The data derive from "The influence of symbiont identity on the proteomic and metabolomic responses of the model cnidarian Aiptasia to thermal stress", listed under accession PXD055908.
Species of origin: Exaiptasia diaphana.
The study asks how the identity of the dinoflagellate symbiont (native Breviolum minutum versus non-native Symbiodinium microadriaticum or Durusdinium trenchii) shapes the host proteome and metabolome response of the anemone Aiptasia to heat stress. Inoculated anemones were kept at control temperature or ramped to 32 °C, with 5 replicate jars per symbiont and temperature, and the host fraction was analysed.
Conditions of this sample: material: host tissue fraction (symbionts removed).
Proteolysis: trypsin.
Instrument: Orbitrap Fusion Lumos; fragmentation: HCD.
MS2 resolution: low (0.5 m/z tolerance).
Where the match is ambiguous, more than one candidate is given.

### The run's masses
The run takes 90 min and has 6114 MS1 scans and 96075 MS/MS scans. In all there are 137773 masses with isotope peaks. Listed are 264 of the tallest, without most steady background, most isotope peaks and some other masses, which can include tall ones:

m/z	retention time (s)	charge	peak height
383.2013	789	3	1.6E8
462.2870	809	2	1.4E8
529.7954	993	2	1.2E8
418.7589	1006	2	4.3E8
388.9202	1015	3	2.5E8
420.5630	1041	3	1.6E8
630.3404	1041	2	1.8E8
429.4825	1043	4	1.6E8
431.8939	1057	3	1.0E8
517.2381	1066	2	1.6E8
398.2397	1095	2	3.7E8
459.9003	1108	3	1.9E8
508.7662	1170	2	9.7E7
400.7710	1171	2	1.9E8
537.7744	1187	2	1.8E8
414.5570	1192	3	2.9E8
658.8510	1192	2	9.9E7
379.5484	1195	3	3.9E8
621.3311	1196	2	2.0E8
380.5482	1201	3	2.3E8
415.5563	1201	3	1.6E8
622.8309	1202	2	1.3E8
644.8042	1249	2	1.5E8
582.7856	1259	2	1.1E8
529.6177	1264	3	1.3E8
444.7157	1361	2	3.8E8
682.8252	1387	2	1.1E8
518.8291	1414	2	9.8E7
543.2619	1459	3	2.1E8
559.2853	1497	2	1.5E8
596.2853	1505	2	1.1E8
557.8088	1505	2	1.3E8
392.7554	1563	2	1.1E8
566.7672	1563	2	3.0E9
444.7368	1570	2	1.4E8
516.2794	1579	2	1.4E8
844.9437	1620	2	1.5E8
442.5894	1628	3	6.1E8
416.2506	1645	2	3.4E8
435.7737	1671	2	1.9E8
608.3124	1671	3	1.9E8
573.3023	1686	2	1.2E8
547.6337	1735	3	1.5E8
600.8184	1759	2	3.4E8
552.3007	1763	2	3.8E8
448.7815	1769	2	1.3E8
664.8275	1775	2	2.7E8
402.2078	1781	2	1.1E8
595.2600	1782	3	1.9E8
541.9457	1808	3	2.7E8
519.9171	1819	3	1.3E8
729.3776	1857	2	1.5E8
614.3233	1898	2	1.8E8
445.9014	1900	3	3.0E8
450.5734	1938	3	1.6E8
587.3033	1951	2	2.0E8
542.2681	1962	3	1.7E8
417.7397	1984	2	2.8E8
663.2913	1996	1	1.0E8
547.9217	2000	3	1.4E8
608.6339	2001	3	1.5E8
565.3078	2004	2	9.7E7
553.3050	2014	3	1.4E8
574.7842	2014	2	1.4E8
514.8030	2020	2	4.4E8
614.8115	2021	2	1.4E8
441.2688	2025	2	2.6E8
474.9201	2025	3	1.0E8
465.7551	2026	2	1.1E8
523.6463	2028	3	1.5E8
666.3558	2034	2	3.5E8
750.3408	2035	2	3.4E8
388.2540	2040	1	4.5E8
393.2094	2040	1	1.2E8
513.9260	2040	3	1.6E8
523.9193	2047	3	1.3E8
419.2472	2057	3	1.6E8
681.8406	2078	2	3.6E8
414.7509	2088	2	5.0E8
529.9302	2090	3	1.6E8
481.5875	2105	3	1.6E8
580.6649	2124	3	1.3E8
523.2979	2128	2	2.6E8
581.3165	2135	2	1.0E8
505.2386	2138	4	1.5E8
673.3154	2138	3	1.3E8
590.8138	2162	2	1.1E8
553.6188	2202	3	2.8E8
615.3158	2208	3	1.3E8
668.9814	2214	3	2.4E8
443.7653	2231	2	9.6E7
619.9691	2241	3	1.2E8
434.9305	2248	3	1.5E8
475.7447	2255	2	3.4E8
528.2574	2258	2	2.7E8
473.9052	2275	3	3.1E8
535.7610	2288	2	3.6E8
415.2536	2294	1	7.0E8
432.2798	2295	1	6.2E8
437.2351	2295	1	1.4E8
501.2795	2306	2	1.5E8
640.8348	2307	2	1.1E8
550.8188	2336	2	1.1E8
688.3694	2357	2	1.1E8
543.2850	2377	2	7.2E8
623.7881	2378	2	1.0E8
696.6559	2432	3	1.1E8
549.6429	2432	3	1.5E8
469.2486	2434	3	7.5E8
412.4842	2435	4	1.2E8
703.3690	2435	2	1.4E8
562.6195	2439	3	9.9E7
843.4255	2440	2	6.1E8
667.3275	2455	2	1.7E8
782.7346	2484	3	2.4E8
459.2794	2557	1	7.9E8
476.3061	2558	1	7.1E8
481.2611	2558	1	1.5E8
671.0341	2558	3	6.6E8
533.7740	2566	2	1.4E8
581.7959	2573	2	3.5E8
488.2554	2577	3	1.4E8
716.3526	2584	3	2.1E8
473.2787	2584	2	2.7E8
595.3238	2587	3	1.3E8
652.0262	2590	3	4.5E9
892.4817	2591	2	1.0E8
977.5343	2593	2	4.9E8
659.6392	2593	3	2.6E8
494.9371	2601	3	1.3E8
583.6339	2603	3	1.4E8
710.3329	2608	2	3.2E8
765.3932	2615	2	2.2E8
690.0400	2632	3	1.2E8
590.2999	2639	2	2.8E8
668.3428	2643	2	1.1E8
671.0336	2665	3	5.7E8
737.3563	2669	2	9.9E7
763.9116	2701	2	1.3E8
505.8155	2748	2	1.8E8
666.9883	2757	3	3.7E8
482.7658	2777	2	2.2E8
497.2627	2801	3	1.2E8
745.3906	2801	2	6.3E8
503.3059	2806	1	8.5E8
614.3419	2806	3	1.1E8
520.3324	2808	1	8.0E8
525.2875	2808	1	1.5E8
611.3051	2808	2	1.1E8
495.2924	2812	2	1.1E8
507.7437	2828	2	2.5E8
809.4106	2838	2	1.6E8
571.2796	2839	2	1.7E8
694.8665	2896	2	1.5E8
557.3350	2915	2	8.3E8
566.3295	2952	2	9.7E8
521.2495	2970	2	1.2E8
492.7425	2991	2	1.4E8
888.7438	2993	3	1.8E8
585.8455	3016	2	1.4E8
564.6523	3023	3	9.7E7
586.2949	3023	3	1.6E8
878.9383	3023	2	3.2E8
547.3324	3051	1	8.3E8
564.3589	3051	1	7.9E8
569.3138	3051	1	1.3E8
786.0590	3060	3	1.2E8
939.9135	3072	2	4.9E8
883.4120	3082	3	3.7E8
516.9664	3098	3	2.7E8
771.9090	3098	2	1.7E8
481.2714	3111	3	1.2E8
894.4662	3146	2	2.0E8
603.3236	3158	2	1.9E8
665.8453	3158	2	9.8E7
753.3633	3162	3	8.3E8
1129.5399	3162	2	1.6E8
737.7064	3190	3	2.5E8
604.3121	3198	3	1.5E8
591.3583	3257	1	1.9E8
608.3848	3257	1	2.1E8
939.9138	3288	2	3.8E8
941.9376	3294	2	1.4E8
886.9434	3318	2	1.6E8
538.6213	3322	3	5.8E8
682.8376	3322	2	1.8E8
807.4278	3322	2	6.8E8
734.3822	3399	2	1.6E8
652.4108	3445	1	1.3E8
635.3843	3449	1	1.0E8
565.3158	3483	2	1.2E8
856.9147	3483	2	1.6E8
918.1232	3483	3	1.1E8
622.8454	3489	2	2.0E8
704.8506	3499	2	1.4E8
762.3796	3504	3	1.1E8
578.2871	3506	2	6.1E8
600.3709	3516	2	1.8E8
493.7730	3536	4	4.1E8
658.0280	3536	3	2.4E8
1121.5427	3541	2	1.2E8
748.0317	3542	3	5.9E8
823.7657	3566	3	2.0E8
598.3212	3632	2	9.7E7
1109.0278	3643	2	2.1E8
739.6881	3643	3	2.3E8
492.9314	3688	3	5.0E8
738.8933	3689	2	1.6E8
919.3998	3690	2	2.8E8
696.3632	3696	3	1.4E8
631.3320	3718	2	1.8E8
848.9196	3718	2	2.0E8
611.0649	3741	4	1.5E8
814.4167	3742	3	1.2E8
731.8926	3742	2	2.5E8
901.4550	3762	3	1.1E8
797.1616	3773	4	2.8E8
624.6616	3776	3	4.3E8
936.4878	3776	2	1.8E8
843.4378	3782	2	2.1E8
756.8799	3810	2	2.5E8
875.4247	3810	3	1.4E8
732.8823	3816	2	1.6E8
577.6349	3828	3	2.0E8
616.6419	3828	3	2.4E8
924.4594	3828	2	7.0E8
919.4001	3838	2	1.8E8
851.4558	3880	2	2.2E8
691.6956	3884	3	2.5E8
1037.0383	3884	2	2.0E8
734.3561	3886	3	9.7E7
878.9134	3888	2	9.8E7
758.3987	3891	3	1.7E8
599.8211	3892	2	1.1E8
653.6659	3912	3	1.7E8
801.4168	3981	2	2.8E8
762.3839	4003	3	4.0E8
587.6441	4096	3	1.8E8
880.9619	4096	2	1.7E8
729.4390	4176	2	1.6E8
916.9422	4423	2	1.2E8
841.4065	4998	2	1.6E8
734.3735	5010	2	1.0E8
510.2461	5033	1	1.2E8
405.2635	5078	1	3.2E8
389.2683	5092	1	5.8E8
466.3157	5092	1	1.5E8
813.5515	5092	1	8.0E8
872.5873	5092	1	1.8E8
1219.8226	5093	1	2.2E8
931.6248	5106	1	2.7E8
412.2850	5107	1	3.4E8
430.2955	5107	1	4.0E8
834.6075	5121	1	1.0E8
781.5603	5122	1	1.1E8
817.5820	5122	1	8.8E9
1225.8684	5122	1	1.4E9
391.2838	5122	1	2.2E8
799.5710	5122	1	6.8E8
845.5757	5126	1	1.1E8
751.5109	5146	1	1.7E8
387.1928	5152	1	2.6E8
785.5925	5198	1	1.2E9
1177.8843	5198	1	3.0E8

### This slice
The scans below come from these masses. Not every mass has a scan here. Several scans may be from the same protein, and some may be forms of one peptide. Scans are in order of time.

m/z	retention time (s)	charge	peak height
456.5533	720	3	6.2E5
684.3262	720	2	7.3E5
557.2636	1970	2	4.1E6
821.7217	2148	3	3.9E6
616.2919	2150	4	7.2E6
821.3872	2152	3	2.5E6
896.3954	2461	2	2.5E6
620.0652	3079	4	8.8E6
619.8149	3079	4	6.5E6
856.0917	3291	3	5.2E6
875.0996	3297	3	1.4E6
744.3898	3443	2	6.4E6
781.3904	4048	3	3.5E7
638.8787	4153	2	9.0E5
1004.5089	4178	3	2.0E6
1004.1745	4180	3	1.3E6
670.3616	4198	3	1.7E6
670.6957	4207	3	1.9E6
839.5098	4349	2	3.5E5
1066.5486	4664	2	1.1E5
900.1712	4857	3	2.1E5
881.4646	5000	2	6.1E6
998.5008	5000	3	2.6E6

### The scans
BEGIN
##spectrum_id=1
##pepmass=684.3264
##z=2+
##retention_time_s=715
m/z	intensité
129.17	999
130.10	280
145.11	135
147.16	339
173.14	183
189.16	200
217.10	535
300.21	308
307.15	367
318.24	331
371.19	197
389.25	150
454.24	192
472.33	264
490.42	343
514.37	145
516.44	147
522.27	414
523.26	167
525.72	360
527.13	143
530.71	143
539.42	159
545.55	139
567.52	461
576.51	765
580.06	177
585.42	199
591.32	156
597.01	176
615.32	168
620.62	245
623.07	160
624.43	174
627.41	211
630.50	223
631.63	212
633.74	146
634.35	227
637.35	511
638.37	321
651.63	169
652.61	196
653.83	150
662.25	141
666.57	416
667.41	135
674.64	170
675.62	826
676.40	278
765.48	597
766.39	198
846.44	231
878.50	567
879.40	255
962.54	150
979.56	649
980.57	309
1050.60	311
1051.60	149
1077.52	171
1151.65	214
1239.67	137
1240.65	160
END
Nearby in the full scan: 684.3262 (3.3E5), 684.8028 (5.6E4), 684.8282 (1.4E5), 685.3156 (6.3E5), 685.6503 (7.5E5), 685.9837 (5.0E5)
Labelled peaks:
| m/z | ion |
|---|---|
| 147.16 | y(1) +K |
| 307.15 | y(2) +C[Carbamidomethyl] |
| 522.27 | y(4) +TN |
| 637.35 | y(5) +D |
| 765.48 | y(6) +K |
| 878.50 | y(7) +L |
| 979.56 | y(8) +T |
| 1050.60 | y(9) +A |
| 525.72 | y(9)^2 |
| 1151.65 | y(10) +T |
| 576.51 | y(10)^2 |
| 217.10 | b(2) +TD |
| 318.24 | b(3) +T |
| 389.25 | b(4) +A |
| 846.44 | b(8) |
| 129.17 | y(1)-H2O |
| 962.54 | y(8)-NH3 |
| 300.21 | b(3)-H2O |
| 371.19 | b(4)-H2O |
| 472.33 | b(5)-H2O |
| 585.42 | b(6)-H2O |
| 189.16 | a(2) |
| 490.42 | y(8)^2 or b(5) |
| 675.62 | precursor-H2O^2 |
| 523.26 | y(4)+i |
| 766.39 | y(6)+i |
| 879.40 | y(7)+i |
| 980.57 | y(8)+i |
| 1051.60 | y(9)+i |
Peptide candidates:
1) TDTATLKDTNC[Carbamidomethyl]K, probability 0.99
Protein: Uncharacterized protein (A0A913XS73)

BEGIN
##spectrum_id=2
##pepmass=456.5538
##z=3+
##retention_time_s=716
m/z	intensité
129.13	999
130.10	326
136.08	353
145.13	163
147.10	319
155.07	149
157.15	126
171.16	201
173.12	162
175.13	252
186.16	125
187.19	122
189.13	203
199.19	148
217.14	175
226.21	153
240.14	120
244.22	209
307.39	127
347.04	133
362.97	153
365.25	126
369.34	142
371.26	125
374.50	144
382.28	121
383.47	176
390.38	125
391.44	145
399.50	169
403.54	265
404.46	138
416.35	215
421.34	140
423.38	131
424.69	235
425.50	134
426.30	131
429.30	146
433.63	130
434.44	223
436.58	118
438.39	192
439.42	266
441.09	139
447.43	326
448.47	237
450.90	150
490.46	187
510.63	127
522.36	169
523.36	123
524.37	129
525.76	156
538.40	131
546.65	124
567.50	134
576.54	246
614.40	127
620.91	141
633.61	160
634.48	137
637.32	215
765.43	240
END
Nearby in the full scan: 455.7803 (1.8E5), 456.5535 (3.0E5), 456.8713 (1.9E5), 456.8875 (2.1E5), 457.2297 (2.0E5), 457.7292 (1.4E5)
The same neutral mass as scan 1, in a different charge state and at about the same time. The peaks in common include scan 1's b(2), y(1), y(5), y(6), y(9)^2 and y(10)^2.
Labelled peaks:
| m/z | ion |
|---|---|
| 147.10 | y(1) +K |
| 421.34 | y(3) +NC[Carbamidomethyl] |
| 637.32 | y(5) +DT |
| 765.43 | y(6) +K |
| 383.47 | y(6)^2 |
| 490.46 | y(8)^2 +TL |
| 525.76 | y(9)^2 +A |
| 576.54 | y(10)^2 +T |
| 217.14 | b(2) +TD |
| 129.13 | y(1)-H2O |
| 371.26 | b(4)-H2O |
| 189.13 | a(2) |
| 522.36 | y(4) or b(10)-H2O^2 |
Peptide candidates:
1) TDTATLKDTNC[Carbamidomethyl]K, probability 0.99
Protein: Uncharacterized protein (A0A913XS73)

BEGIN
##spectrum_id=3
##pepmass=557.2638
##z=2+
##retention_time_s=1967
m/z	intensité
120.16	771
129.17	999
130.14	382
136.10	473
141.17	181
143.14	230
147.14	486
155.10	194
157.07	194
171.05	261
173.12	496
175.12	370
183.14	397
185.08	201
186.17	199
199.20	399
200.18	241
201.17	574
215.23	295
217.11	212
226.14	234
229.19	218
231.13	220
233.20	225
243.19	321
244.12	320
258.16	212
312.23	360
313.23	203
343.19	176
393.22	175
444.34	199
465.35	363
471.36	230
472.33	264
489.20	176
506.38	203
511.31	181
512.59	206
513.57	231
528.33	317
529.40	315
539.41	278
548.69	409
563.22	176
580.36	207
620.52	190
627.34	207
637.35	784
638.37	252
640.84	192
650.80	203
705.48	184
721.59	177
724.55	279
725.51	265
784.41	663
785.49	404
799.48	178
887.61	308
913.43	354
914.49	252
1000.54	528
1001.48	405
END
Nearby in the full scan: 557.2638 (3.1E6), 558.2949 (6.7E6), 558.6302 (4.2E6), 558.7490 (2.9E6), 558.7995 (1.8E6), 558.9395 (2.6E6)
Labelled peaks:
| m/z | ion |
|---|---|
| 147.14 | y(1) +K |
| 465.35 | y(4) +GNF |
| 580.36 | y(5) +D |
| 637.35 | y(6) +G |
| 784.41 | y(7) +F |
| 913.43 | y(8) +E |
| 1000.54 | y(9) +S |
| 201.17 | b(2) +LS |
| 129.17 | y(1)-H2O |
| 183.14 | b(2)-H2O |
| 312.23 | b(3)-H2O |
| 173.12 | a(2) |
| 548.69 | precursor-H2O^2 |
| 120.16 | immonium F |
| 638.37 | y(6)+i |
| 785.49 | y(7)+i |
| 914.49 | y(8)+i |
| 1001.48 | y(9)+i |
Peptide candidates:
1) LSEFGDGNFK, probability 0.99
Protein: Uncharacterized protein (A0A913XS73)

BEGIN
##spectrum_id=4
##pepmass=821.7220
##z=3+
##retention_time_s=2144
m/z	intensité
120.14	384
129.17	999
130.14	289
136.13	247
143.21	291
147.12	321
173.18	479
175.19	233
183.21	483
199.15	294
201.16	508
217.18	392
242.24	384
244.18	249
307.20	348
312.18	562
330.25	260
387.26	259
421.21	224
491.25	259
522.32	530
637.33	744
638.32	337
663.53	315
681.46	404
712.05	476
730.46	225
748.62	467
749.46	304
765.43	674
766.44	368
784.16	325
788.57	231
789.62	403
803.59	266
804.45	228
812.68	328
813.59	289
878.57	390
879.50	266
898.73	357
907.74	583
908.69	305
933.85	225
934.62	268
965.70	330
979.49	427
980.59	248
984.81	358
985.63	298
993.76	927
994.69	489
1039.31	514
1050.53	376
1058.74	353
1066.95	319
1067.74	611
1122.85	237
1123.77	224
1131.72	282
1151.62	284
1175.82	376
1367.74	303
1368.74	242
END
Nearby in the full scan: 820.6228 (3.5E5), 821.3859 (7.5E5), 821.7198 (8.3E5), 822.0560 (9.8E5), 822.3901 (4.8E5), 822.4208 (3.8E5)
Labelled peaks:
| m/z | ion |
|---|---|
| 147.12 | y(1) +K |
| 307.20 | y(2) +C[Carbamidomethyl] |
| 421.21 | y(3) +N |
| 522.32 | y(4) +T |
| 637.33 | y(5) +D |
| 765.43 | y(6) +K |
| 878.57 | y(7) +L |
| 979.49 | y(8) +T |
| 1050.53 | y(9) +A |
| 1151.62 | y(10) +T |
| 1367.74 | y(12) +TD |
| 748.62 | y(13)^2 +K |
| 907.74 | y(16)^2 +GNF |
| 993.76 | y(18)^2 +GD |
| 1066.95 | y(19)^2 +F |
| 712.05 | y(19)^3 |
| 1131.72 | y(20)^2 +E |
| 201.16 | b(2) +LS |
| 330.25 | b(3) +E |
| 681.46 | b(19)^3 |
| 129.17 | y(1)-H2O |
| 183.21 | b(2)-H2O |
| 312.18 | b(3)-H2O |
| 173.18 | a(2) |
| 120.14 | immonium F |
| 638.32 | y(5)+i |
| 766.44 | y(6)+i |
| 879.50 | y(7)+i |
| 980.59 | y(8)+i |
| 1368.74 | y(12)+i |
Peptide candidates:
1) LSEFGDGNFKTDTATLKDTNC[Carbamidomethyl]K with an M+1 precursor, probability 0.98
Protein: Uncharacterized protein (A0A913XS73)

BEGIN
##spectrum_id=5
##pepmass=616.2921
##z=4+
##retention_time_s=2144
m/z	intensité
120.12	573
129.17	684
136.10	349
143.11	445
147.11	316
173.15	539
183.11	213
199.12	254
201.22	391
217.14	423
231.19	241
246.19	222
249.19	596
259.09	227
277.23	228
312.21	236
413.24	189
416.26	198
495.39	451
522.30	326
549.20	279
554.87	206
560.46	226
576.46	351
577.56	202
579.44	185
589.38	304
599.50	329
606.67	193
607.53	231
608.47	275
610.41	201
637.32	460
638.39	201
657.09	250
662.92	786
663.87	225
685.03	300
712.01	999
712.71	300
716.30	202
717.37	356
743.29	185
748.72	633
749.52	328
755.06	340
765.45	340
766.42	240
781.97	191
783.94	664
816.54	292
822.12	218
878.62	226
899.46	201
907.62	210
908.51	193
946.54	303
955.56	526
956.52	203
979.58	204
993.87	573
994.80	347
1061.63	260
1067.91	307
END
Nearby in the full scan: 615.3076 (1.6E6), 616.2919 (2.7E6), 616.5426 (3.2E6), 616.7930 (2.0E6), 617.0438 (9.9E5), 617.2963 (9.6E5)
Compared with scan 2, this peptide measures about 1094.50 Da heavier. Recurring here: scan 2's y(1), y(5), y(6) and y(10)^2.
Labelled peaks:
| m/z | ion |
|---|---|
| 147.11 | y(1) +K |
| 522.30 | y(4) +TNC[Carbamidomethyl] |
| 637.32 | y(5) +D |
| 765.45 | y(6) +K |
| 878.62 | y(7) +L |
| 979.58 | y(8) +T |
| 576.46 | y(10)^2 +TA |
| 748.72 | y(13)^2 +KTD |
| 822.12 | y(14)^2 +F |
| 907.62 | y(16)^2 +GN |
| 993.87 | y(18)^2 +GD |
| 662.92 | y(18)^3 |
| 712.01 | y(19)^3 +F |
| 755.06 | y(20)^3 +E |
| 201.22 | b(2) +LS |
| 129.17 | y(1)-H2O |
| 183.11 | b(2)-H2O |
| 312.21 | b(3)-H2O |
| 173.15 | a(2) |
| 783.94 | y(21)^3 or b(15)-H2O^2 |
| 120.12 | immonium F |
| 638.39 | y(5)+i |
Peptide candidates:
1) LSEFGDGNFKTDTATLKDTNC[Carbamidomethyl]K, probability 0.99
Protein: Uncharacterized protein (A0A913XS73)

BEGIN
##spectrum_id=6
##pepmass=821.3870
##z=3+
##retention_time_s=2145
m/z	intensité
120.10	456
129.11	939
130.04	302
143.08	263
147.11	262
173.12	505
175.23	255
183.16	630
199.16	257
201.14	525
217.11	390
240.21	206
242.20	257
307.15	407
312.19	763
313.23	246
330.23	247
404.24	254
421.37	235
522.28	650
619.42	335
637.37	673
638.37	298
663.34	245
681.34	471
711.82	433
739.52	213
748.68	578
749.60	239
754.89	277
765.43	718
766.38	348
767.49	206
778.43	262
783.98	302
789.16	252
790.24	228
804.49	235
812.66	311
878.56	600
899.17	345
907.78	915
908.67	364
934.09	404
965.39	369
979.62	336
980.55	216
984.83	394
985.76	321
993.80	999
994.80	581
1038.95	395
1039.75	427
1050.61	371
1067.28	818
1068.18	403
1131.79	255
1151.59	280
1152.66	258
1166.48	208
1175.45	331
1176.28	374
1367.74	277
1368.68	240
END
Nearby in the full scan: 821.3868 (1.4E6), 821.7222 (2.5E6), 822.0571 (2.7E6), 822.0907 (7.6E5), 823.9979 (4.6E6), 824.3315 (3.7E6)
The same neutral mass as scan 5, at another charge and at about the same time. Shared peaks include that scan's y(6), y(7), y(8), y(13)^2, y(16)^2, y(18)^2, y(19)^3 and y(20)^3.
Labelled peaks:
| m/z | ion |
|---|---|
| 147.11 | y(1) +K |
| 307.15 | y(2) +C[Carbamidomethyl] |
| 421.37 | y(3) +N |
| 522.28 | y(4) +T |
| 637.37 | y(5) +D |
| 765.43 | y(6) +K |
| 878.56 | y(7) +L |
| 979.62 | y(8) +T |
| 1050.61 | y(9) +A |
| 1151.59 | y(10) +T |
| 1367.74 | y(12) +TD |
| 748.68 | y(13)^2 +K |
| 907.78 | y(16)^2 +GNF |
| 965.39 | y(17)^2 +D |
| 993.80 | y(18)^2 +G |
| 1067.28 | y(19)^2 +F |
| 711.82 | y(19)^3 |
| 1131.79 | y(20)^2 +E |
| 754.89 | y(20)^3 |
| 1175.45 | y(21)^2 +S |
| 201.14 | b(2) +LS |
| 330.23 | b(3) +E |
| 129.11 | y(1)-H2O |
| 404.24 | y(3)-NH3 |
| 739.52 | y(13)-H2O^2 |
| 183.16 | b(2)-H2O |
| 312.19 | b(3)-H2O |
| 173.12 | a(2) |
| 783.98 | y(21)^3 or b(15)-H2O^2 |
| 120.10 | immonium F |
| 638.37 | y(5)+i |
| 766.38 | y(6)+i |
| 980.55 | y(8)+i |
| 1152.66 | y(10)+i |
| 1368.68 | y(12)+i |
Peptide candidates:
1) LSEFGDGNFKTDTATLKDTNC[Carbamidomethyl]K, probability 0.99
Protein: Uncharacterized protein (A0A913XS73)

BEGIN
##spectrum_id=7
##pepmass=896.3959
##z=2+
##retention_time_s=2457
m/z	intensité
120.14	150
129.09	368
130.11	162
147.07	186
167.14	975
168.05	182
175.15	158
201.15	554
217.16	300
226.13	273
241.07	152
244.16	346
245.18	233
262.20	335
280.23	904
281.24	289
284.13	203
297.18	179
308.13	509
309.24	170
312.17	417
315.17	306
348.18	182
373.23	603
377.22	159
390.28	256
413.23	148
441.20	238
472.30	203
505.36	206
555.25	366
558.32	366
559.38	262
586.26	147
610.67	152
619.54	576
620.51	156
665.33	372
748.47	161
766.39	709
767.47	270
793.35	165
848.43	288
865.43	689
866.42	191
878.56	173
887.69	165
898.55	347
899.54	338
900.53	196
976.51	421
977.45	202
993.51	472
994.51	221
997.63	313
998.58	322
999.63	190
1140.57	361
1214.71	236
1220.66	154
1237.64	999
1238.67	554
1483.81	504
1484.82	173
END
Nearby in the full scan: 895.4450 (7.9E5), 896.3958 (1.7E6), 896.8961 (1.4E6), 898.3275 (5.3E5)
Labelled peaks:
| m/z | ion |
|---|---|
| 147.07 | y(1) +K |
| 262.20 | y(2) +D |
| 390.28 | y(3) +K |
| 505.36 | y(4) +D |
| 665.33 | y(5) +C[Carbamidomethyl] |
| 766.39 | y(6) +T |
| 865.43 | y(7) +V |
| 993.51 | y(8) +Q |
| 1140.57 | y(9) +F |
| 1237.64 | y(10) +P |
| 619.54 | y(10)^2 |
| 241.07 | b(2) +[Gln->pyro-Glu]-QE |
| 312.17 | b(3) +A |
| 441.20 | b(4) +E |
| 555.25 | b(5) +N |
| 129.09 | y(1)-H2O |
| 373.23 | y(3)-NH3 |
| 848.43 | y(7)-NH3 |
| 1220.66 | y(10)-NH3 |
| 284.13 | a(3) |
| 413.23 | a(4) |
| 887.69 | precursor-H2O^2 |
| 120.14 | immonium F |
| 767.47 | y(6)+i |
| 866.42 | y(7)+i |
| 994.51 | y(8)+i |
| 1238.67 | y(10)+i |
Peptide candidates:
1) [Gln->pyro-Glu]-QEAENPFQVTC[Carbamidomethyl]DKDK, probability 0.99
Protein: Uncharacterized protein (A0A913XS73)

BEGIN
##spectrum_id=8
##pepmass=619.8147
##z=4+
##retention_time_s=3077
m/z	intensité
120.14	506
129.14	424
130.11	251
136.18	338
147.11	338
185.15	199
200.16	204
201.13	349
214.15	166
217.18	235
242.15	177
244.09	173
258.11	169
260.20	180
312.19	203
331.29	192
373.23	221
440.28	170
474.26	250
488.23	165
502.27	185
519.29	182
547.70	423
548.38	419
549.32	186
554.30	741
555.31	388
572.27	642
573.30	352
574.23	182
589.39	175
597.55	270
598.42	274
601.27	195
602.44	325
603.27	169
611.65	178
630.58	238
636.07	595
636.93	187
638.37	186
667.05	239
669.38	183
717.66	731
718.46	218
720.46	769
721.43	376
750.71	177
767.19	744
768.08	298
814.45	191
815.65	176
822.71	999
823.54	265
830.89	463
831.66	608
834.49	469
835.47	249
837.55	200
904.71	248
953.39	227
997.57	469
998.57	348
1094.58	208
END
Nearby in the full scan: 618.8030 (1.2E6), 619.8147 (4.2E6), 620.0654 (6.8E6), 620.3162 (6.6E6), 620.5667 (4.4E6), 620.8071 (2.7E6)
Labelled peaks:
| m/z | ion |
|---|---|
| 147.11 | y(1) +K |
| 260.20 | y(2) +L |
| 331.29 | y(3) +A |
| 814.45 | y(7) |
| 667.05 | y(11)^2 |
| 717.66 | y(12)^2 +T |
| 767.19 | y(13)^2 +V |
| 830.89 | y(14)^2 +Q |
| 904.71 | y(15)^2 +F |
| 953.39 | y(16)^2 +P |
| 636.07 | y(16)^3 |
| 258.11 | b(2) +QE |
| 572.27 | b(5) +AEN |
| 129.14 | y(1)-H2O |
| 242.15 | y(2)-H2O |
| 312.19 | b(3)-NH3 |
| 554.30 | y(14)^3 or b(5)-H2O |
| 669.38 | b(6) or y(6)-NH3 |
| 120.14 | immonium F |
Peptide candidates:
1) QEAENPFQVTC[Carbamidomethyl]DKDKIEIALK, probability 0.99
Protein: Uncharacterized protein (A0A913XS73)

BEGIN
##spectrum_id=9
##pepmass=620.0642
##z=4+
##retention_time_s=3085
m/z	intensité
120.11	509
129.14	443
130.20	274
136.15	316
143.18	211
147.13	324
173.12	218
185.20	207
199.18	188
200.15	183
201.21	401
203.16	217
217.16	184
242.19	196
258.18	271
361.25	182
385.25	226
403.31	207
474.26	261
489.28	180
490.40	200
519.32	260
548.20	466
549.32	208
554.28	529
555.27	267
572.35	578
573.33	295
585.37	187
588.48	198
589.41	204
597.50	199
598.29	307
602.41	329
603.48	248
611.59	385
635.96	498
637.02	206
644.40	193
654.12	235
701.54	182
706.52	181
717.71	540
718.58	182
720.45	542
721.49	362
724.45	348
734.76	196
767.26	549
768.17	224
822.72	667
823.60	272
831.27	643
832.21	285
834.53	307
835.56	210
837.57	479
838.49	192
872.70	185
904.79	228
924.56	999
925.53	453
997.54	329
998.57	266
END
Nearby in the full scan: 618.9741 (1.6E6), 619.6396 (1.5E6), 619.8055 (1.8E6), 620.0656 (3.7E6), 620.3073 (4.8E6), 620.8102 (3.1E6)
Labelled peaks:
| m/z | ion |
|---|---|
| 147.13 | y(1) +K |
| 717.71 | y(12)^2 |
| 767.26 | y(13)^2 +V |
| 831.27 | y(14)^2 +Q |
| 904.79 | y(15)^2 +F |
| 635.96 | y(16)^3 +P |
| 258.18 | b(2) +QE |
| 572.35 | b(5) +AEN |
| 129.14 | y(1)-H2O |
| 242.19 | y(2)-H2O |
| 701.54 | b(12)-H2O^2 |
| 554.28 | b(5)-H2O or y(14)^3 |
| 120.11 | immonium F |
Peptide candidates:
1) QEAENPFQVTC[Carbamidomethyl]DKDKIEIALK with an M+1 precursor, probability 0.98
Protein: Uncharacterized protein (A0A913XS73)

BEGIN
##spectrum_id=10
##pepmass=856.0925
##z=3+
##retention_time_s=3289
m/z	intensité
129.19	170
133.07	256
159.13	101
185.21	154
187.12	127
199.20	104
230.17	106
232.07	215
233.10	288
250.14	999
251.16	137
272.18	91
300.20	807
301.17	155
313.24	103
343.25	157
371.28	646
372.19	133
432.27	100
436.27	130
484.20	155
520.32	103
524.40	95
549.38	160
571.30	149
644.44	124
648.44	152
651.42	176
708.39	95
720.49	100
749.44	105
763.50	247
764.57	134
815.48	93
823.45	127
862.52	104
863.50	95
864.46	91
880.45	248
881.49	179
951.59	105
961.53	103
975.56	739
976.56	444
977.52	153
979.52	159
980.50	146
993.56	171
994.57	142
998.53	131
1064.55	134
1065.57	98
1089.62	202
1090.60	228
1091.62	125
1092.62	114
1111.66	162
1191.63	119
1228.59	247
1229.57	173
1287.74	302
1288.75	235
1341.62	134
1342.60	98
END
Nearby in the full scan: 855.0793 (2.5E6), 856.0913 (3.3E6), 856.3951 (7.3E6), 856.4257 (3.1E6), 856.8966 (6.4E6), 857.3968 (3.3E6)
Labelled peaks:
| m/z | ion |
|---|---|
| 436.27 | y(4) |
| 549.38 | y(5) +L |
| 763.50 | y(7) +TI |
| 975.56 | y(9) +PD |
| 1089.62 | y(10) +N |
| 1287.74 | y(12) +PT |
| 651.42 | b(6) |
| 880.45 | b(8) +TQ |
| 993.56 | b(9) +I |
| 1064.55 | b(10) +A |
| 862.52 | b(8)-H2O |
| 644.44 | y(12)^2 or y(6)-H2O |
| 159.13 | immonium W |
| 764.57 | y(7)+i |
| 881.49 | b(8)+i |
| 976.56 | y(9)+i |
| 1065.57 | b(10)+i |
| 1288.75 | y(12)+i |
Peptide candidates:
1) GHNGWVTQIATNPTNPDTILSSSR, probability 0.90
Protein: Small ribosomal subunit protein RACK1 (A0A913WTH7)

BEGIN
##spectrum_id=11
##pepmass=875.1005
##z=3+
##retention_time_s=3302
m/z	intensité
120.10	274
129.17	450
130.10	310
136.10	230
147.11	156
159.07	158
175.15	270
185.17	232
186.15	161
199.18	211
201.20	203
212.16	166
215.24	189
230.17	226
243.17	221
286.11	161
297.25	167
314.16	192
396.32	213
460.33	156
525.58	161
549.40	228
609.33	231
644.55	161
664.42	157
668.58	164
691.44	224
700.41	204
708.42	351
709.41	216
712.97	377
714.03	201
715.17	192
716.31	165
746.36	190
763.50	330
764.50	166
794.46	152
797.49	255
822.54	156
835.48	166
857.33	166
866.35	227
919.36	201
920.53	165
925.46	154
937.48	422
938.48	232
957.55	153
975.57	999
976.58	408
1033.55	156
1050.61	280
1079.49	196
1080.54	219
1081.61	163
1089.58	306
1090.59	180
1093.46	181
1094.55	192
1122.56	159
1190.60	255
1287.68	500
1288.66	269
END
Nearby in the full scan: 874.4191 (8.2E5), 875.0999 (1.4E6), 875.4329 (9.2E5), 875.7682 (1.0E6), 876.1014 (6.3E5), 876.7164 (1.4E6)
Labelled peaks:
| m/z | ion |
|---|---|
| 175.15 | y(1) +R |
| 549.40 | y(5) |
| 763.50 | y(7) +TI |
| 975.57 | y(9) +PD |
| 1089.58 | y(10) +N |
| 1190.60 | y(11) +T |
| 1287.68 | y(12) +P |
| 644.55 | y(12)^2 |
| 212.16 | b(4)^2 |
| 609.33 | b(5) +W |
| 708.42 | b(6) +V |
| 937.48 | b(8) +TQ |
| 1050.61 | b(9) +I |
| 1094.55 | b(20)^2 |
| 957.55 | y(9)-H2O |
| 1033.55 | b(9)-NH3 |
| 159.07 | immonium W |
| 764.50 | y(7)+i |
| 938.48 | b(8)+i |
| 976.58 | y(9)+i |
| 1090.59 | y(10)+i |
| 1288.66 | y(12)+i |
Peptide candidates:
1) [Carbamidomethyl]-GHNGWVTQIATNPTNPDTILSSSR, probability 0.50
2) GH[Carbamidomethyl]NGWVTQIATNPTNPDTILSSSR, probability 0.20
3) anything else, probability 0.30
Same sequence; the site is what is uncertain.
Protein: Small ribosomal subunit protein RACK1 (A0A913WTH7), if the peptide is right

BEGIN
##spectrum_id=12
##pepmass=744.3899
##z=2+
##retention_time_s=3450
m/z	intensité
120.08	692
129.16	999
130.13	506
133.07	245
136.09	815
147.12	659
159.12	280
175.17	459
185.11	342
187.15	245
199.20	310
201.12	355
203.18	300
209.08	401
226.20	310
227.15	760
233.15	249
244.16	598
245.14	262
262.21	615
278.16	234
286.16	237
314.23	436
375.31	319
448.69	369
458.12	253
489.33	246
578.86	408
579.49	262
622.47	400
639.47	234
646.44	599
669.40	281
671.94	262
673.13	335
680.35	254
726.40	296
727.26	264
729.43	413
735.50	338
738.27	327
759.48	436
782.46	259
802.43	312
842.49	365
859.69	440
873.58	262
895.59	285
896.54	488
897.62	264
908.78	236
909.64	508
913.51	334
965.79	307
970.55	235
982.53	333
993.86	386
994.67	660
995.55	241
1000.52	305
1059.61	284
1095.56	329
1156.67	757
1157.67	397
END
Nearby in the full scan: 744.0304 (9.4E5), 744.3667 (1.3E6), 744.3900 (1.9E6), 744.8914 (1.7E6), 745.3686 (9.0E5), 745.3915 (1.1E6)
Labelled peaks:
| m/z | ion |
|---|---|
| 147.12 | y(1) +K |
| 262.21 | y(2) +D |
| 375.31 | y(3) +L |
| 646.44 | y(6) +ASL |
| 759.48 | y(7) +I |
| 896.54 | y(8) +H |
| 1059.61 | y(9) +Y |
| 1156.67 | y(10) +P |
| 578.86 | y(10)^2 |
| 622.47 | y(11)^2 +S |
| 673.13 | y(12)^2 +T |
| 729.43 | b(6) |
| 842.49 | b(7) +I |
| 913.51 | b(8) +A |
| 1000.52 | b(9) +S |
| 129.16 | y(1)-H2O |
| 227.15 | b(2)-H2O |
| 314.23 | b(3)-H2O |
| 982.53 | b(9)-H2O |
| 1095.56 | b(10)-H2O |
| 735.50 | precursor-H2O^2 |
| 136.09 | immonium Y |
| 897.62 | y(8)+i |
| 1157.67 | y(10)+i |
Peptide candidates:
1) [Acetyl]-TTSPYHIASLLDK, probability 0.99
Protein: TATA-binding protein interacting (TIP20) domain-containing protein (A0A913YG35)

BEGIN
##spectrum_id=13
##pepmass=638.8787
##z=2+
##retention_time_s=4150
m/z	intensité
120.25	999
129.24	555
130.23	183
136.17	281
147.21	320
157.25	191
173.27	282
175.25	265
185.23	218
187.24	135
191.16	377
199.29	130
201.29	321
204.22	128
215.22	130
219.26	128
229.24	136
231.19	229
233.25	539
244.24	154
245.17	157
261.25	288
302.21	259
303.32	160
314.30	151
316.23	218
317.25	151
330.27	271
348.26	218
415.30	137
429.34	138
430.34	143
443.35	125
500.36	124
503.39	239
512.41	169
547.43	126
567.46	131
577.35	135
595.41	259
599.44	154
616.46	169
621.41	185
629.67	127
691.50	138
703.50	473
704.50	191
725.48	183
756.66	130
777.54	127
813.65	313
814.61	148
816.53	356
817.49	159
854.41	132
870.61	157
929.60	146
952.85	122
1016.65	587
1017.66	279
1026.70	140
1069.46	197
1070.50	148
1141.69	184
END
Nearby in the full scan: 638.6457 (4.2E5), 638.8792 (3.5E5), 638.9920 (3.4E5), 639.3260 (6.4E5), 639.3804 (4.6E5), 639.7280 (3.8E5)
Labelled peaks:
| m/z | ion |
|---|---|
| 147.21 | y(1) +K |
| 204.22 | y(2) +G |
| 317.25 | y(3) +I |
| 503.39 | y(5) +GE |
| 616.46 | y(6) +L |
| 703.50 | y(7) +S |
| 816.53 | y(8) +L |
| 929.60 | y(9) +L |
| 1016.65 | y(10) +S |
| 261.25 | b(2) +LF |
| 348.26 | b(3) +S |
| 129.24 | y(1)-H2O |
| 429.34 | y(4)-NH3 |
| 599.44 | y(6)-NH3 |
| 330.27 | b(3)-H2O |
| 443.35 | b(4)-H2O |
| 813.65 | b(8)-H2O |
| 233.25 | a(2) |
| 120.25 | immonium F |
| 704.50 | y(7)+i |
| 814.61 | b(8)-H2O+i |
| 817.49 | y(8)+i |
| 1017.66 | y(10)+i |
Peptide candidates:
1) LFSLLSLGEIGK, probability 0.99
Protein: TATA-binding protein interacting (TIP20) domain-containing protein (A0A913YG35)

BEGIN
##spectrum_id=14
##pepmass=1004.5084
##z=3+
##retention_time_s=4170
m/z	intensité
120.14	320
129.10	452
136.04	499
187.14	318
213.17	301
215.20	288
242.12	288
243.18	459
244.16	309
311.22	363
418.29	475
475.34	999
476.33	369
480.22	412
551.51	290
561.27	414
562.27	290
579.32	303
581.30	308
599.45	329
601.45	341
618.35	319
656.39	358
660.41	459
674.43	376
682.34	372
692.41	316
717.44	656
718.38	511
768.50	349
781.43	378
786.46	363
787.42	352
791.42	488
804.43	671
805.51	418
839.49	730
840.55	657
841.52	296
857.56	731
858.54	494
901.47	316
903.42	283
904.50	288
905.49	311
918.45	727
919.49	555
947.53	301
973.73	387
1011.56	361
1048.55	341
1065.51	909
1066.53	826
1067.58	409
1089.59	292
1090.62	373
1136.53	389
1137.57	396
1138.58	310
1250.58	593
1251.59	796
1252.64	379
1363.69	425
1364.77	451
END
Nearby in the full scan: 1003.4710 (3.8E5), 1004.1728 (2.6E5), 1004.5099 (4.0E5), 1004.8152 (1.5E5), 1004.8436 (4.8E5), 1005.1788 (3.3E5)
Labelled peaks:
| m/z | ion |
|---|---|
| 418.29 | y(4) |
| 475.34 | y(5) +G |
| 660.41 | y(7) +GQ |
| 717.44 | y(8) +G |
| 804.43 | y(9) +S |
| 918.45 | y(10) +N |
| 1065.51 | y(11) +F |
| 1136.53 | y(12) +A |
| 1250.58 | y(13) +N |
| 1363.69 | y(14) +L |
| 786.46 | b(8) |
| 857.56 | b(9) +A |
| 1011.56 | b(11) +PG |
| 973.73 | b(20)^2 |
| 904.50 | y(18)-H2O^2 |
| 768.50 | b(8)-H2O |
| 839.49 | b(9)-H2O |
| 120.14 | immonium F |
| 136.04 | immonium Y |
| 476.33 | y(5)+i |
| 805.51 | y(9)+i |
| 858.54 | b(9)+i |
| 1364.77 | y(14)+i |
Peptide candidates:
1) QTATLTGLAPGSSYSLVLNAFNSGGQGPSSK with an M+1 precursor, probability 0.90
Protein: Uncharacterized protein (A0A913XS73)

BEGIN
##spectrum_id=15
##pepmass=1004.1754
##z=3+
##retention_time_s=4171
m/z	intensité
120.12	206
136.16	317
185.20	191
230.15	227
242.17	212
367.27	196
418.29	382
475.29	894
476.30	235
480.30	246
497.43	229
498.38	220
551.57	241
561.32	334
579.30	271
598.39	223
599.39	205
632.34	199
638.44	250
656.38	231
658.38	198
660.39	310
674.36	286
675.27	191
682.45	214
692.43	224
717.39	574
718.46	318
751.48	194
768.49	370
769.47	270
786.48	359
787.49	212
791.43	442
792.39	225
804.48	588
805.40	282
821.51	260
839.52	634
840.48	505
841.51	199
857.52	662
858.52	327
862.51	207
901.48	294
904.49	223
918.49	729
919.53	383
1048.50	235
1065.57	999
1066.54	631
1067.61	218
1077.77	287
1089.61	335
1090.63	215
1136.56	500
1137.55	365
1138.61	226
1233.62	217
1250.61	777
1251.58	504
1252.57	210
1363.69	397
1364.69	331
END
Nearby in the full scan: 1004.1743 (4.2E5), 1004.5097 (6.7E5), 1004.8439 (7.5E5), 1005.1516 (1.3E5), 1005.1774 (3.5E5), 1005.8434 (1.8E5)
Labelled peaks:
| m/z | ion |
|---|---|
| 418.29 | y(4) |
| 475.29 | y(5) +G |
| 660.39 | y(7) +GQ |
| 717.39 | y(8) +G |
| 804.48 | y(9) +S |
| 918.49 | y(10) +N |
| 1065.57 | y(11) +F |
| 1136.56 | y(12) +A |
| 1250.61 | y(13) +N |
| 1363.69 | y(14) +L |
| 682.45 | y(14)^2 |
| 1077.77 | y(22)^2 |
| 230.15 | b(2) +QT |
| 786.48 | b(8) |
| 857.52 | b(9) +A |
| 901.48 | y(10)-NH3 |
| 1048.50 | y(11)-NH3 |
| 1233.62 | y(13)-NH3 |
| 904.49 | y(18)-H2O^2 |
| 598.39 | b(6)-H2O |
| 656.38 | b(7)-NH3 |
| 768.49 | b(8)-H2O |
| 839.52 | b(9)-H2O |
| 120.12 | immonium F |
| 136.16 | immonium Y |
| 476.30 | y(5)+i |
| 787.49 | b(8)+i |
| 805.40 | y(9)+i |
| 858.52 | b(9)+i |
| 919.53 | y(10)+i |
| 1066.54 | y(11)+i |
| 1137.55 | y(12)+i |
| 1251.58 | y(13)+i |
| 1364.69 | y(14)+i |
Peptide candidates:
1) QTATLTGLAPGSSYSLVLNAFNSGGQGPSSK, probability 0.90
Protein: Uncharacterized protein (A0A913XS73)

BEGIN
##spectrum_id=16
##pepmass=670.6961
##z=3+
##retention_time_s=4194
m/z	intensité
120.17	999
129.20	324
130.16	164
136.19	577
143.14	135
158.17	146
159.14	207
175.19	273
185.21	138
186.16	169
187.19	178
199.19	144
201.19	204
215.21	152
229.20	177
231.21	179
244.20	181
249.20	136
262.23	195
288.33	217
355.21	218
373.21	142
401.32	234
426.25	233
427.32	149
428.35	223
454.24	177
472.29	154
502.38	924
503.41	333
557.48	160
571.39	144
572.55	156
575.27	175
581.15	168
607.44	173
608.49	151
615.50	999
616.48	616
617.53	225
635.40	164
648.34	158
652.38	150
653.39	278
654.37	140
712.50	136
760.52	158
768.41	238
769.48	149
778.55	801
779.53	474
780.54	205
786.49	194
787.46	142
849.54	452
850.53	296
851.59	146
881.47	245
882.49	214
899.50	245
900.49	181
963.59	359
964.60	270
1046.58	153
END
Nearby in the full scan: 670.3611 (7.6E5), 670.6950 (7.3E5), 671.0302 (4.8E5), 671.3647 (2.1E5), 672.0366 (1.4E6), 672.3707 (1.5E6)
Labelled peaks:
| m/z | ion |
|---|---|
| 175.19 | y(1) +R |
| 288.33 | y(2) +L |
| 401.32 | y(3) +L |
| 201.19 | y(3)^2 |
| 502.38 | y(4) +T |
| 615.50 | y(5) +I |
| 778.55 | y(6) +Y |
| 849.54 | y(7) +A |
| 963.59 | y(8) +N |
| 373.21 | b(3) +EEN |
| 472.29 | b(4) +V |
| 786.49 | b(7) +KAD |
| 899.50 | b(8) +I |
| 1046.58 | b(9) +F |
| 581.15 | b(10)^2 +N |
| 158.17 | y(1)-NH3 |
| 355.21 | b(3)-H2O |
| 454.24 | b(4)-H2O |
| 653.39 | b(6)-H2O |
| 768.41 | b(7)-H2O |
| 881.47 | b(8)-H2O |
| 607.44 | b(11)-H2O^2 |
| 231.21 | a(2) |
| 760.52 | y(6)-H2O or y(13)-H2O^2 |
| 120.17 | immonium F |
| 136.19 | immonium Y |
| 503.41 | y(4)+i |
| 779.53 | y(6)+i |
| 850.53 | y(7)+i |
| 900.49 | b(8)+i |
| 964.60 | y(8)+i |
Peptide candidates:
1) EENVKADIFNAYITLLR with an M+1 precursor, probability 0.99
Protein: TATA-binding protein interacting (TIP20) domain-containing protein (A0A913YG35)

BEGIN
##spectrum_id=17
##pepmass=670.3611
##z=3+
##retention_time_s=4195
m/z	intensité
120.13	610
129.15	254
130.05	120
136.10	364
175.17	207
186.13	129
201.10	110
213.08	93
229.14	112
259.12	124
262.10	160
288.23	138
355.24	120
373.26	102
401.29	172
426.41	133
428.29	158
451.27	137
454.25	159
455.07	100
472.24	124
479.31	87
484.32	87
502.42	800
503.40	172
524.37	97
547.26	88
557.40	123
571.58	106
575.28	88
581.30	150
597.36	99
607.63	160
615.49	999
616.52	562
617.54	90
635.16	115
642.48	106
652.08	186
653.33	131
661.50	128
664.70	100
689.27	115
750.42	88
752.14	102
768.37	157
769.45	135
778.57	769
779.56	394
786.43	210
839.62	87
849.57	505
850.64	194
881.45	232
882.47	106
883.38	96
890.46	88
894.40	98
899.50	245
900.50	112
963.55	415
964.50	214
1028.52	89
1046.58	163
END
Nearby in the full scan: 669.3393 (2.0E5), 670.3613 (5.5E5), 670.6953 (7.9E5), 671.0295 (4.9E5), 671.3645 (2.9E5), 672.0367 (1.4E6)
Labelled peaks:
| m/z | ion |
|---|---|
| 175.17 | y(1) +R |
| 288.23 | y(2) +L |
| 401.29 | y(3) +L |
| 502.42 | y(4) +T |
| 615.49 | y(5) +I |
| 778.57 | y(6) +Y |
| 849.57 | y(7) +A |
| 963.55 | y(8) +N |
| 259.12 | b(2) +EE |
| 373.26 | b(3) +N |
| 472.24 | b(4) +V |
| 786.43 | b(7) +KAD |
| 899.50 | b(8) +I |
| 1046.58 | b(9) +F |
| 454.25 | b(4)-H2O |
| 768.37 | b(7)-H2O |
| 881.45 | b(8)-H2O |
| 1028.52 | b(9)-H2O |
| 664.70 | precursor-H2O^3 |
| 120.13 | immonium F |
| 136.10 | immonium Y |
| 503.40 | y(4)+i |
| 779.56 | y(6)+i |
| 850.64 | y(7)+i |
| 882.47 | b(8)-H2O+i |
| 900.50 | b(8)+i |
| 964.50 | y(8)+i |
Peptide candidates:
1) EENVKADIFNAYITLLR, probability 0.99
Protein: TATA-binding protein interacting (TIP20) domain-containing protein (A0A913YG35)

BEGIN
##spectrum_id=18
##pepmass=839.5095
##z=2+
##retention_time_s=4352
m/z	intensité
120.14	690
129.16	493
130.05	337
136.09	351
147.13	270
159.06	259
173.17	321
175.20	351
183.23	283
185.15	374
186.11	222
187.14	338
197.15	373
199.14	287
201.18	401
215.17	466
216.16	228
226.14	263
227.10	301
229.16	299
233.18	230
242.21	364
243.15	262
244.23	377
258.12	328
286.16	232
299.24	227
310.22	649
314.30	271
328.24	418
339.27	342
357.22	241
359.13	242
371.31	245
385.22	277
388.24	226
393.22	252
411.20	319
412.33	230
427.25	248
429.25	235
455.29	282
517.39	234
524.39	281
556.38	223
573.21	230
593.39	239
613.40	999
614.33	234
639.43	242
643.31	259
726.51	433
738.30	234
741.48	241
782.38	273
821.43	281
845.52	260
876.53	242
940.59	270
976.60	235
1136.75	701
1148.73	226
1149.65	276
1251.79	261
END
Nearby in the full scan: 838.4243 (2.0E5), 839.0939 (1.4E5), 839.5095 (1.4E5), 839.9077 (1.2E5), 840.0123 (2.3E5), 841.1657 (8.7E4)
Labelled peaks:
| m/z | ion |
|---|---|
| 147.13 | y(1) +K |
| 388.24 | y(3) +LQ |
| 613.40 | y(5) +PQ |
| 726.51 | y(6) +L |
| 940.59 | y(8) +TL |
| 1136.75 | y(10) +PV |
| 1251.79 | y(11) +D |
| 215.17 | b(2) +LT |
| 328.24 | b(3) +L |
| 427.25 | b(4) +V |
| 639.43 | b(6) +DP |
| 129.16 | y(1)-H2O |
| 371.31 | y(3)-NH3 |
| 197.15 | b(2)-H2O |
| 310.22 | b(3)-H2O |
| 524.39 | b(5)-H2O |
| 821.43 | b(8)-H2O |
| 187.14 | a(2) |
| 614.33 | y(5)+i |
Peptide candidates:
1) LTLVDPVTLLPQLQK, probability 0.99
Protein: TATA-binding protein interacting (TIP20) domain-containing protein (A0A913YG35)

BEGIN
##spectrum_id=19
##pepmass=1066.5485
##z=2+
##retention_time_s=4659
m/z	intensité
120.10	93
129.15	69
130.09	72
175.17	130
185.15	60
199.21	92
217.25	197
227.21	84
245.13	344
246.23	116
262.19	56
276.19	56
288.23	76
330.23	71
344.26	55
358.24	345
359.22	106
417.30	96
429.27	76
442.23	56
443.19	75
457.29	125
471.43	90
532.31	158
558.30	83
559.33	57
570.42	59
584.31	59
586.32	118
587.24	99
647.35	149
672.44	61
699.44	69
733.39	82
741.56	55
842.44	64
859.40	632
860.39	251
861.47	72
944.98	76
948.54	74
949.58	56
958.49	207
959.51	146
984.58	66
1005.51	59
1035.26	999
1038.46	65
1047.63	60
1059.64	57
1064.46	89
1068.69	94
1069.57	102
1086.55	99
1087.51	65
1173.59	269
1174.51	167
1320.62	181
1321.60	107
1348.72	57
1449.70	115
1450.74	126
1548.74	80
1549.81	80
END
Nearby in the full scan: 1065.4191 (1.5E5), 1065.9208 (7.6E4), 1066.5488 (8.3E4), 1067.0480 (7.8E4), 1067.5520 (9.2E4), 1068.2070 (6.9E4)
Labelled peaks:
| m/z | ion |
|---|---|
| 175.17 | y(1) +R |
| 288.23 | y(2) +L |
| 417.30 | y(3) +E |
| 532.31 | y(4) +D |
| 647.35 | y(5) +D |
| 859.40 | y(7) +PD |
| 958.49 | y(8) +V |
| 1086.55 | y(9) +Q |
| 1173.59 | y(10) +S |
| 1320.62 | y(11) +F |
| 1449.70 | y(12) +E |
| 1548.74 | y(13) +V |
| 227.21 | b(2) +II |
| 471.43 | b(4) +PF |
| 584.31 | b(5) +I |
| 842.44 | y(7)-NH3 |
| 1069.57 | y(9)-NH3 |
| 199.21 | a(2) |
| 443.19 | a(4) |
| 120.10 | immonium F |
| 860.39 | y(7)+i |
| 1087.51 | y(9)+i |
| 1174.51 | y(10)+i |
| 1321.60 | y(11)+i |
| 1450.74 | y(12)+i |
| 1549.81 | y(13)+i |
Peptide candidates:
1) IIPFIVEFSQVPDDDELR, probability 0.99
Protein: TATA-binding protein interacting (TIP20) domain-containing protein (A0A913YG35)

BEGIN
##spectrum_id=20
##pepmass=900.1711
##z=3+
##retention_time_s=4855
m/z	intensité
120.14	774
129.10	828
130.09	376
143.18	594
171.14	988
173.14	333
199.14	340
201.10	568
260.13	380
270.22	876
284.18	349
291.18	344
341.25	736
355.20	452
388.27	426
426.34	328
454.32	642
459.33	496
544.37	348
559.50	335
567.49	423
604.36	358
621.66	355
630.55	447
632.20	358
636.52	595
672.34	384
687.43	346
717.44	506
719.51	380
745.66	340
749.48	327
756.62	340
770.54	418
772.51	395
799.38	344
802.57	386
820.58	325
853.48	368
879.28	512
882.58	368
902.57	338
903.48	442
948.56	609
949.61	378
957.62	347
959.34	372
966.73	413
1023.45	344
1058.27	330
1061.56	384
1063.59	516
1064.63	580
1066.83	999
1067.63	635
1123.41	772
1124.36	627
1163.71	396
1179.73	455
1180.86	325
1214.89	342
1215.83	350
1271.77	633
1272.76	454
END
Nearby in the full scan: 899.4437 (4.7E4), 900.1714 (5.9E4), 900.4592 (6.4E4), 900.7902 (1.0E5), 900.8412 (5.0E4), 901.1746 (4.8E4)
Labelled peaks:
| m/z | ion |
|---|---|
| 260.13 | y(2) +IK |
| 388.27 | y(3) +Q |
| 459.33 | y(4) +A |
| 719.51 | y(6) +FL |
| 948.56 | y(8) +ND |
| 1061.56 | y(9) +L |
| 1271.77 | y(11) +PL |
| 902.57 | y(16)^2 |
| 966.73 | y(17)^2 +Q |
| 1066.83 | y(19)^2 +SI |
| 1123.41 | y(20)^2 +L |
| 1179.73 | y(21)^2 +L |
| 171.14 | b(2) +AV |
| 270.22 | b(3) +V |
| 341.25 | b(4) +A |
| 454.32 | b(5) +L |
| 567.49 | b(6) +L |
| 129.10 | y(1)-H2O |
| 143.18 | a(2) |
| 749.48 | b(8)-H2O or y(20)^3 |
| 120.14 | immonium F |
| 949.61 | y(8)+i |
| 1272.76 | y(11)+i |
Peptide candidates:
1) AVVALLSIQDSDKSPLLNDFLAQIK, probability 0.99
Protein: TATA-binding protein interacting (TIP20) domain-containing protein (A0A913YG35)

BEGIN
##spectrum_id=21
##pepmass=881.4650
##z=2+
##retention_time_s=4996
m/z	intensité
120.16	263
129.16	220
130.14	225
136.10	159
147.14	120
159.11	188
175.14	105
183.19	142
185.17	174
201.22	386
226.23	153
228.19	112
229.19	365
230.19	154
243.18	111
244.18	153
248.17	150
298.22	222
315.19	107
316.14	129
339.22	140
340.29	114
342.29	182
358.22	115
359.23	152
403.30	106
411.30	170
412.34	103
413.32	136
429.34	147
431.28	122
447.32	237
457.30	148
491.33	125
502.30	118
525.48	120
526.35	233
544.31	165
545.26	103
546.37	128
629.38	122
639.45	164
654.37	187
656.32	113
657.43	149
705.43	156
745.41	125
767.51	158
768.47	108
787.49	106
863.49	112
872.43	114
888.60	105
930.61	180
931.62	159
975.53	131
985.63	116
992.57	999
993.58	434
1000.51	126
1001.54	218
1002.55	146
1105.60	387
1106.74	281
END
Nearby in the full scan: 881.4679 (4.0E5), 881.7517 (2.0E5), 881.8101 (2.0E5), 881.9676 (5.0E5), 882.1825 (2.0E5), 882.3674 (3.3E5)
Labelled peaks:
| m/z | ion |
|---|---|
| 147.14 | y(1) +K |
| 248.17 | y(2) +T |
| 491.33 | y(4) +NE |
| 654.37 | y(5) +Y |
| 992.57 | y(8) +PQL |
| 1105.60 | y(9) +L |
| 229.19 | b(2) +DL |
| 342.29 | b(3) +L |
| 457.30 | b(4) +D |
| 544.31 | b(5) +S |
| 657.43 | b(6) +I |
| 129.16 | y(1)-H2O |
| 130.14 | y(1)-NH3 |
| 359.23 | y(3)-H2O |
| 975.53 | y(8)-NH3 |
| 526.35 | b(5)-H2O |
| 639.45 | b(6)-H2O |
| 201.22 | a(2) |
| 429.34 | a(4) |
| 629.38 | a(6) |
| 767.51 | y(6) or y(13)^2 |
| 872.43 | precursor-H2O^2 |
| 136.10 | immonium Y |
| 993.58 | y(8)+i |
| 1106.74 | y(9)+i |
Peptide candidates:
1) DLLDSILPQLYNETK, probability 0.99
Protein: TATA-binding protein interacting (TIP20) domain-containing protein (A0A913YG35)

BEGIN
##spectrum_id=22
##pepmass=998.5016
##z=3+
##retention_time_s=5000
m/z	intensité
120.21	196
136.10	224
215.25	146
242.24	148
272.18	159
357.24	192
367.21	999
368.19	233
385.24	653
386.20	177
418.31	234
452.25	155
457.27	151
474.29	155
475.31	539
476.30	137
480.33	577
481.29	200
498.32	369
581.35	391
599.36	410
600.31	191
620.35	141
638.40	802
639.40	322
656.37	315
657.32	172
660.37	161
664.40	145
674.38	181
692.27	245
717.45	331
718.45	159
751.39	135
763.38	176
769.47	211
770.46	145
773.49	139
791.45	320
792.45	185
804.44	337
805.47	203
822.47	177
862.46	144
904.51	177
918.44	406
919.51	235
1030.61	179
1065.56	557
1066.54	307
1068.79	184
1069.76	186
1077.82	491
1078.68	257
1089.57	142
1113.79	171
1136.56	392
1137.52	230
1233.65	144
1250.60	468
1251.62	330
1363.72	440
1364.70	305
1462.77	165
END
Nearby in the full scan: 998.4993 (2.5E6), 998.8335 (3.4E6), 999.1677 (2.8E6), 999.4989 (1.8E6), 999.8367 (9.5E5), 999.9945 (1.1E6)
Against scan 15, this peptide measures about 17.02 Da lighter. Shared peaks include scan 15's y(8), y(9), y(10), y(11), y(12), y(13), y(14) and y(22)^2. Shifted by that mass: scan 15's b(8) to 769.47.
Labelled peaks:
| m/z | ion |
|---|---|
| 418.31 | y(4) |
| 475.31 | y(5) +G |
| 660.37 | y(7) +GQ |
| 717.45 | y(8) +G |
| 804.44 | y(9) +S |
| 918.44 | y(10) +N |
| 1065.56 | y(11) +F |
| 1136.56 | y(12) +A |
| 1250.60 | y(13) +N |
| 1363.72 | y(14) +L |
| 1462.77 | y(15) +V |
| 1077.82 | y(22)^2 |
| 385.24 | b(4) |
| 498.32 | b(5) +L |
| 599.36 | b(6) +T |
| 656.37 | b(7) +G |
| 769.47 | b(8) +L |
| 457.27 | y(5)-H2O |
| 1233.65 | y(13)-NH3 |
| 904.51 | y(18)-H2O^2 |
| 1068.79 | y(22)-H2O^2 |
| 367.21 | b(4)-H2O |
| 480.33 | b(5)-H2O |
| 581.35 | b(6)-H2O |
| 638.40 | b(7)-H2O |
| 751.39 | b(8)-H2O |
| 822.47 | b(9)-H2O |
| 357.24 | a(4) |
| 120.21 | immonium F |
| 136.10 | immonium Y |
| 386.20 | b(4)+i |
| 476.30 | y(5)+i |
| 600.31 | b(6)+i |
| 639.40 | b(7)-H2O+i |
| 657.32 | b(7)+i |
| 718.45 | y(8)+i |
| 805.47 | y(9)+i |
| 1066.54 | y(11)+i |
| 1137.52 | y(12)+i |
| 1251.62 | y(13)+i |
| 1364.70 | y(14)+i |
Peptide candidates:
1) [Gln->pyro-Glu]-QTATLTGLAPGSSYSLVLNAFNSGGQGPSSK, probability 0.99
Protein: Uncharacterized protein (A0A913XS73)

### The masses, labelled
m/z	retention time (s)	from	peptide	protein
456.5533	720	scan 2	TDTATLKDTNC[Carbamidomethyl]K	Uncharacterized protein (A0A913XS73)
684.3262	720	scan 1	TDTATLKDTNC[Carbamidomethyl]K	Uncharacterized protein (A0A913XS73)
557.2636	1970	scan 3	LSEFGDGNFK	Uncharacterized protein (A0A913XS73)
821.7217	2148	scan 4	LSEFGDGNFKTDTATLKDTNC[Carbamidomethyl]K with an M+1 precursor	Uncharacterized protein (A0A913XS73)
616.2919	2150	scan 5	LSEFGDGNFKTDTATLKDTNC[Carbamidomethyl]K	Uncharacterized protein (A0A913XS73)
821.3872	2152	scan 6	LSEFGDGNFKTDTATLKDTNC[Carbamidomethyl]K	Uncharacterized protein (A0A913XS73)
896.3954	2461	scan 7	[Gln->pyro-Glu]-QEAENPFQVTC[Carbamidomethyl]DKDK	Uncharacterized protein (A0A913XS73)
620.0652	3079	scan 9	QEAENPFQVTC[Carbamidomethyl]DKDKIEIALK with an M+1 precursor	Uncharacterized protein (A0A913XS73)
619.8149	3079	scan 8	QEAENPFQVTC[Carbamidomethyl]DKDKIEIALK	Uncharacterized protein (A0A913XS73)
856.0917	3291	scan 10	GHNGWVTQIATNPTNPDTILSSSR	Small ribosomal subunit protein RACK1 (A0A913WTH7)
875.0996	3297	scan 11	[Carbamidomethyl]-GHNGWVTQIATNPTNPDTILSSSR (only a guess)	Small ribosomal subunit protein RACK1 (A0A913WTH7), if the peptide is right
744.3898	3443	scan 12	[Acetyl]-TTSPYHIASLLDK	TATA-binding protein interacting (TIP20) domain-containing protein (A0A913YG35)
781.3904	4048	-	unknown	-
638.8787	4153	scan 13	LFSLLSLGEIGK	TATA-binding protein interacting (TIP20) domain-containing protein (A0A913YG35)
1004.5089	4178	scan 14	QTATLTGLAPGSSYSLVLNAFNSGGQGPSSK with an M+1 precursor	Uncharacterized protein (A0A913XS73)
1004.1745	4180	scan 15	QTATLTGLAPGSSYSLVLNAFNSGGQGPSSK	Uncharacterized protein (A0A913XS73)
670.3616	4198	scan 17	EENVKADIFNAYITLLR	TATA-binding protein interacting (TIP20) domain-containing protein (A0A913YG35)
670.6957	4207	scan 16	EENVKADIFNAYITLLR with an M+1 precursor	TATA-binding protein interacting (TIP20) domain-containing protein (A0A913YG35)
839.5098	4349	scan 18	LTLVDPVTLLPQLQK	TATA-binding protein interacting (TIP20) domain-containing protein (A0A913YG35)
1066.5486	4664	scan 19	IIPFIVEFSQVPDDDELR	TATA-binding protein interacting (TIP20) domain-containing protein (A0A913YG35)
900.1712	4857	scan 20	AVVALLSIQDSDKSPLLNDFLAQIK	TATA-binding protein interacting (TIP20) domain-containing protein (A0A913YG35)
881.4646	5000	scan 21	DLLDSILPQLYNETK	TATA-binding protein interacting (TIP20) domain-containing protein (A0A913YG35)
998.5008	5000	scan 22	[Gln->pyro-Glu]-QTATLTGLAPGSSYSLVLNAFNSGGQGPSSK	Uncharacterized protein (A0A913XS73)

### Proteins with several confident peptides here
- Scans 1, 2, 3, 4, 5, 6, 7, 8, 9, 14, 15 and 22: 6 peptides of Uncharacterized protein (A0A913XS73). These scans cover residues 1009-1039 and 1047-1089 of its 1398 residues.
- Scans 12, 13, 16, 17, 18, 19, 20 and 21: 7 peptides of TATA-binding protein interacting (TIP20) domain-containing protein (A0A913YG35). These scans cover residues 2-14, 254-271, 384-400, 721-732, 848-862, 933-947 and 1069-1093 of its 1118 residues.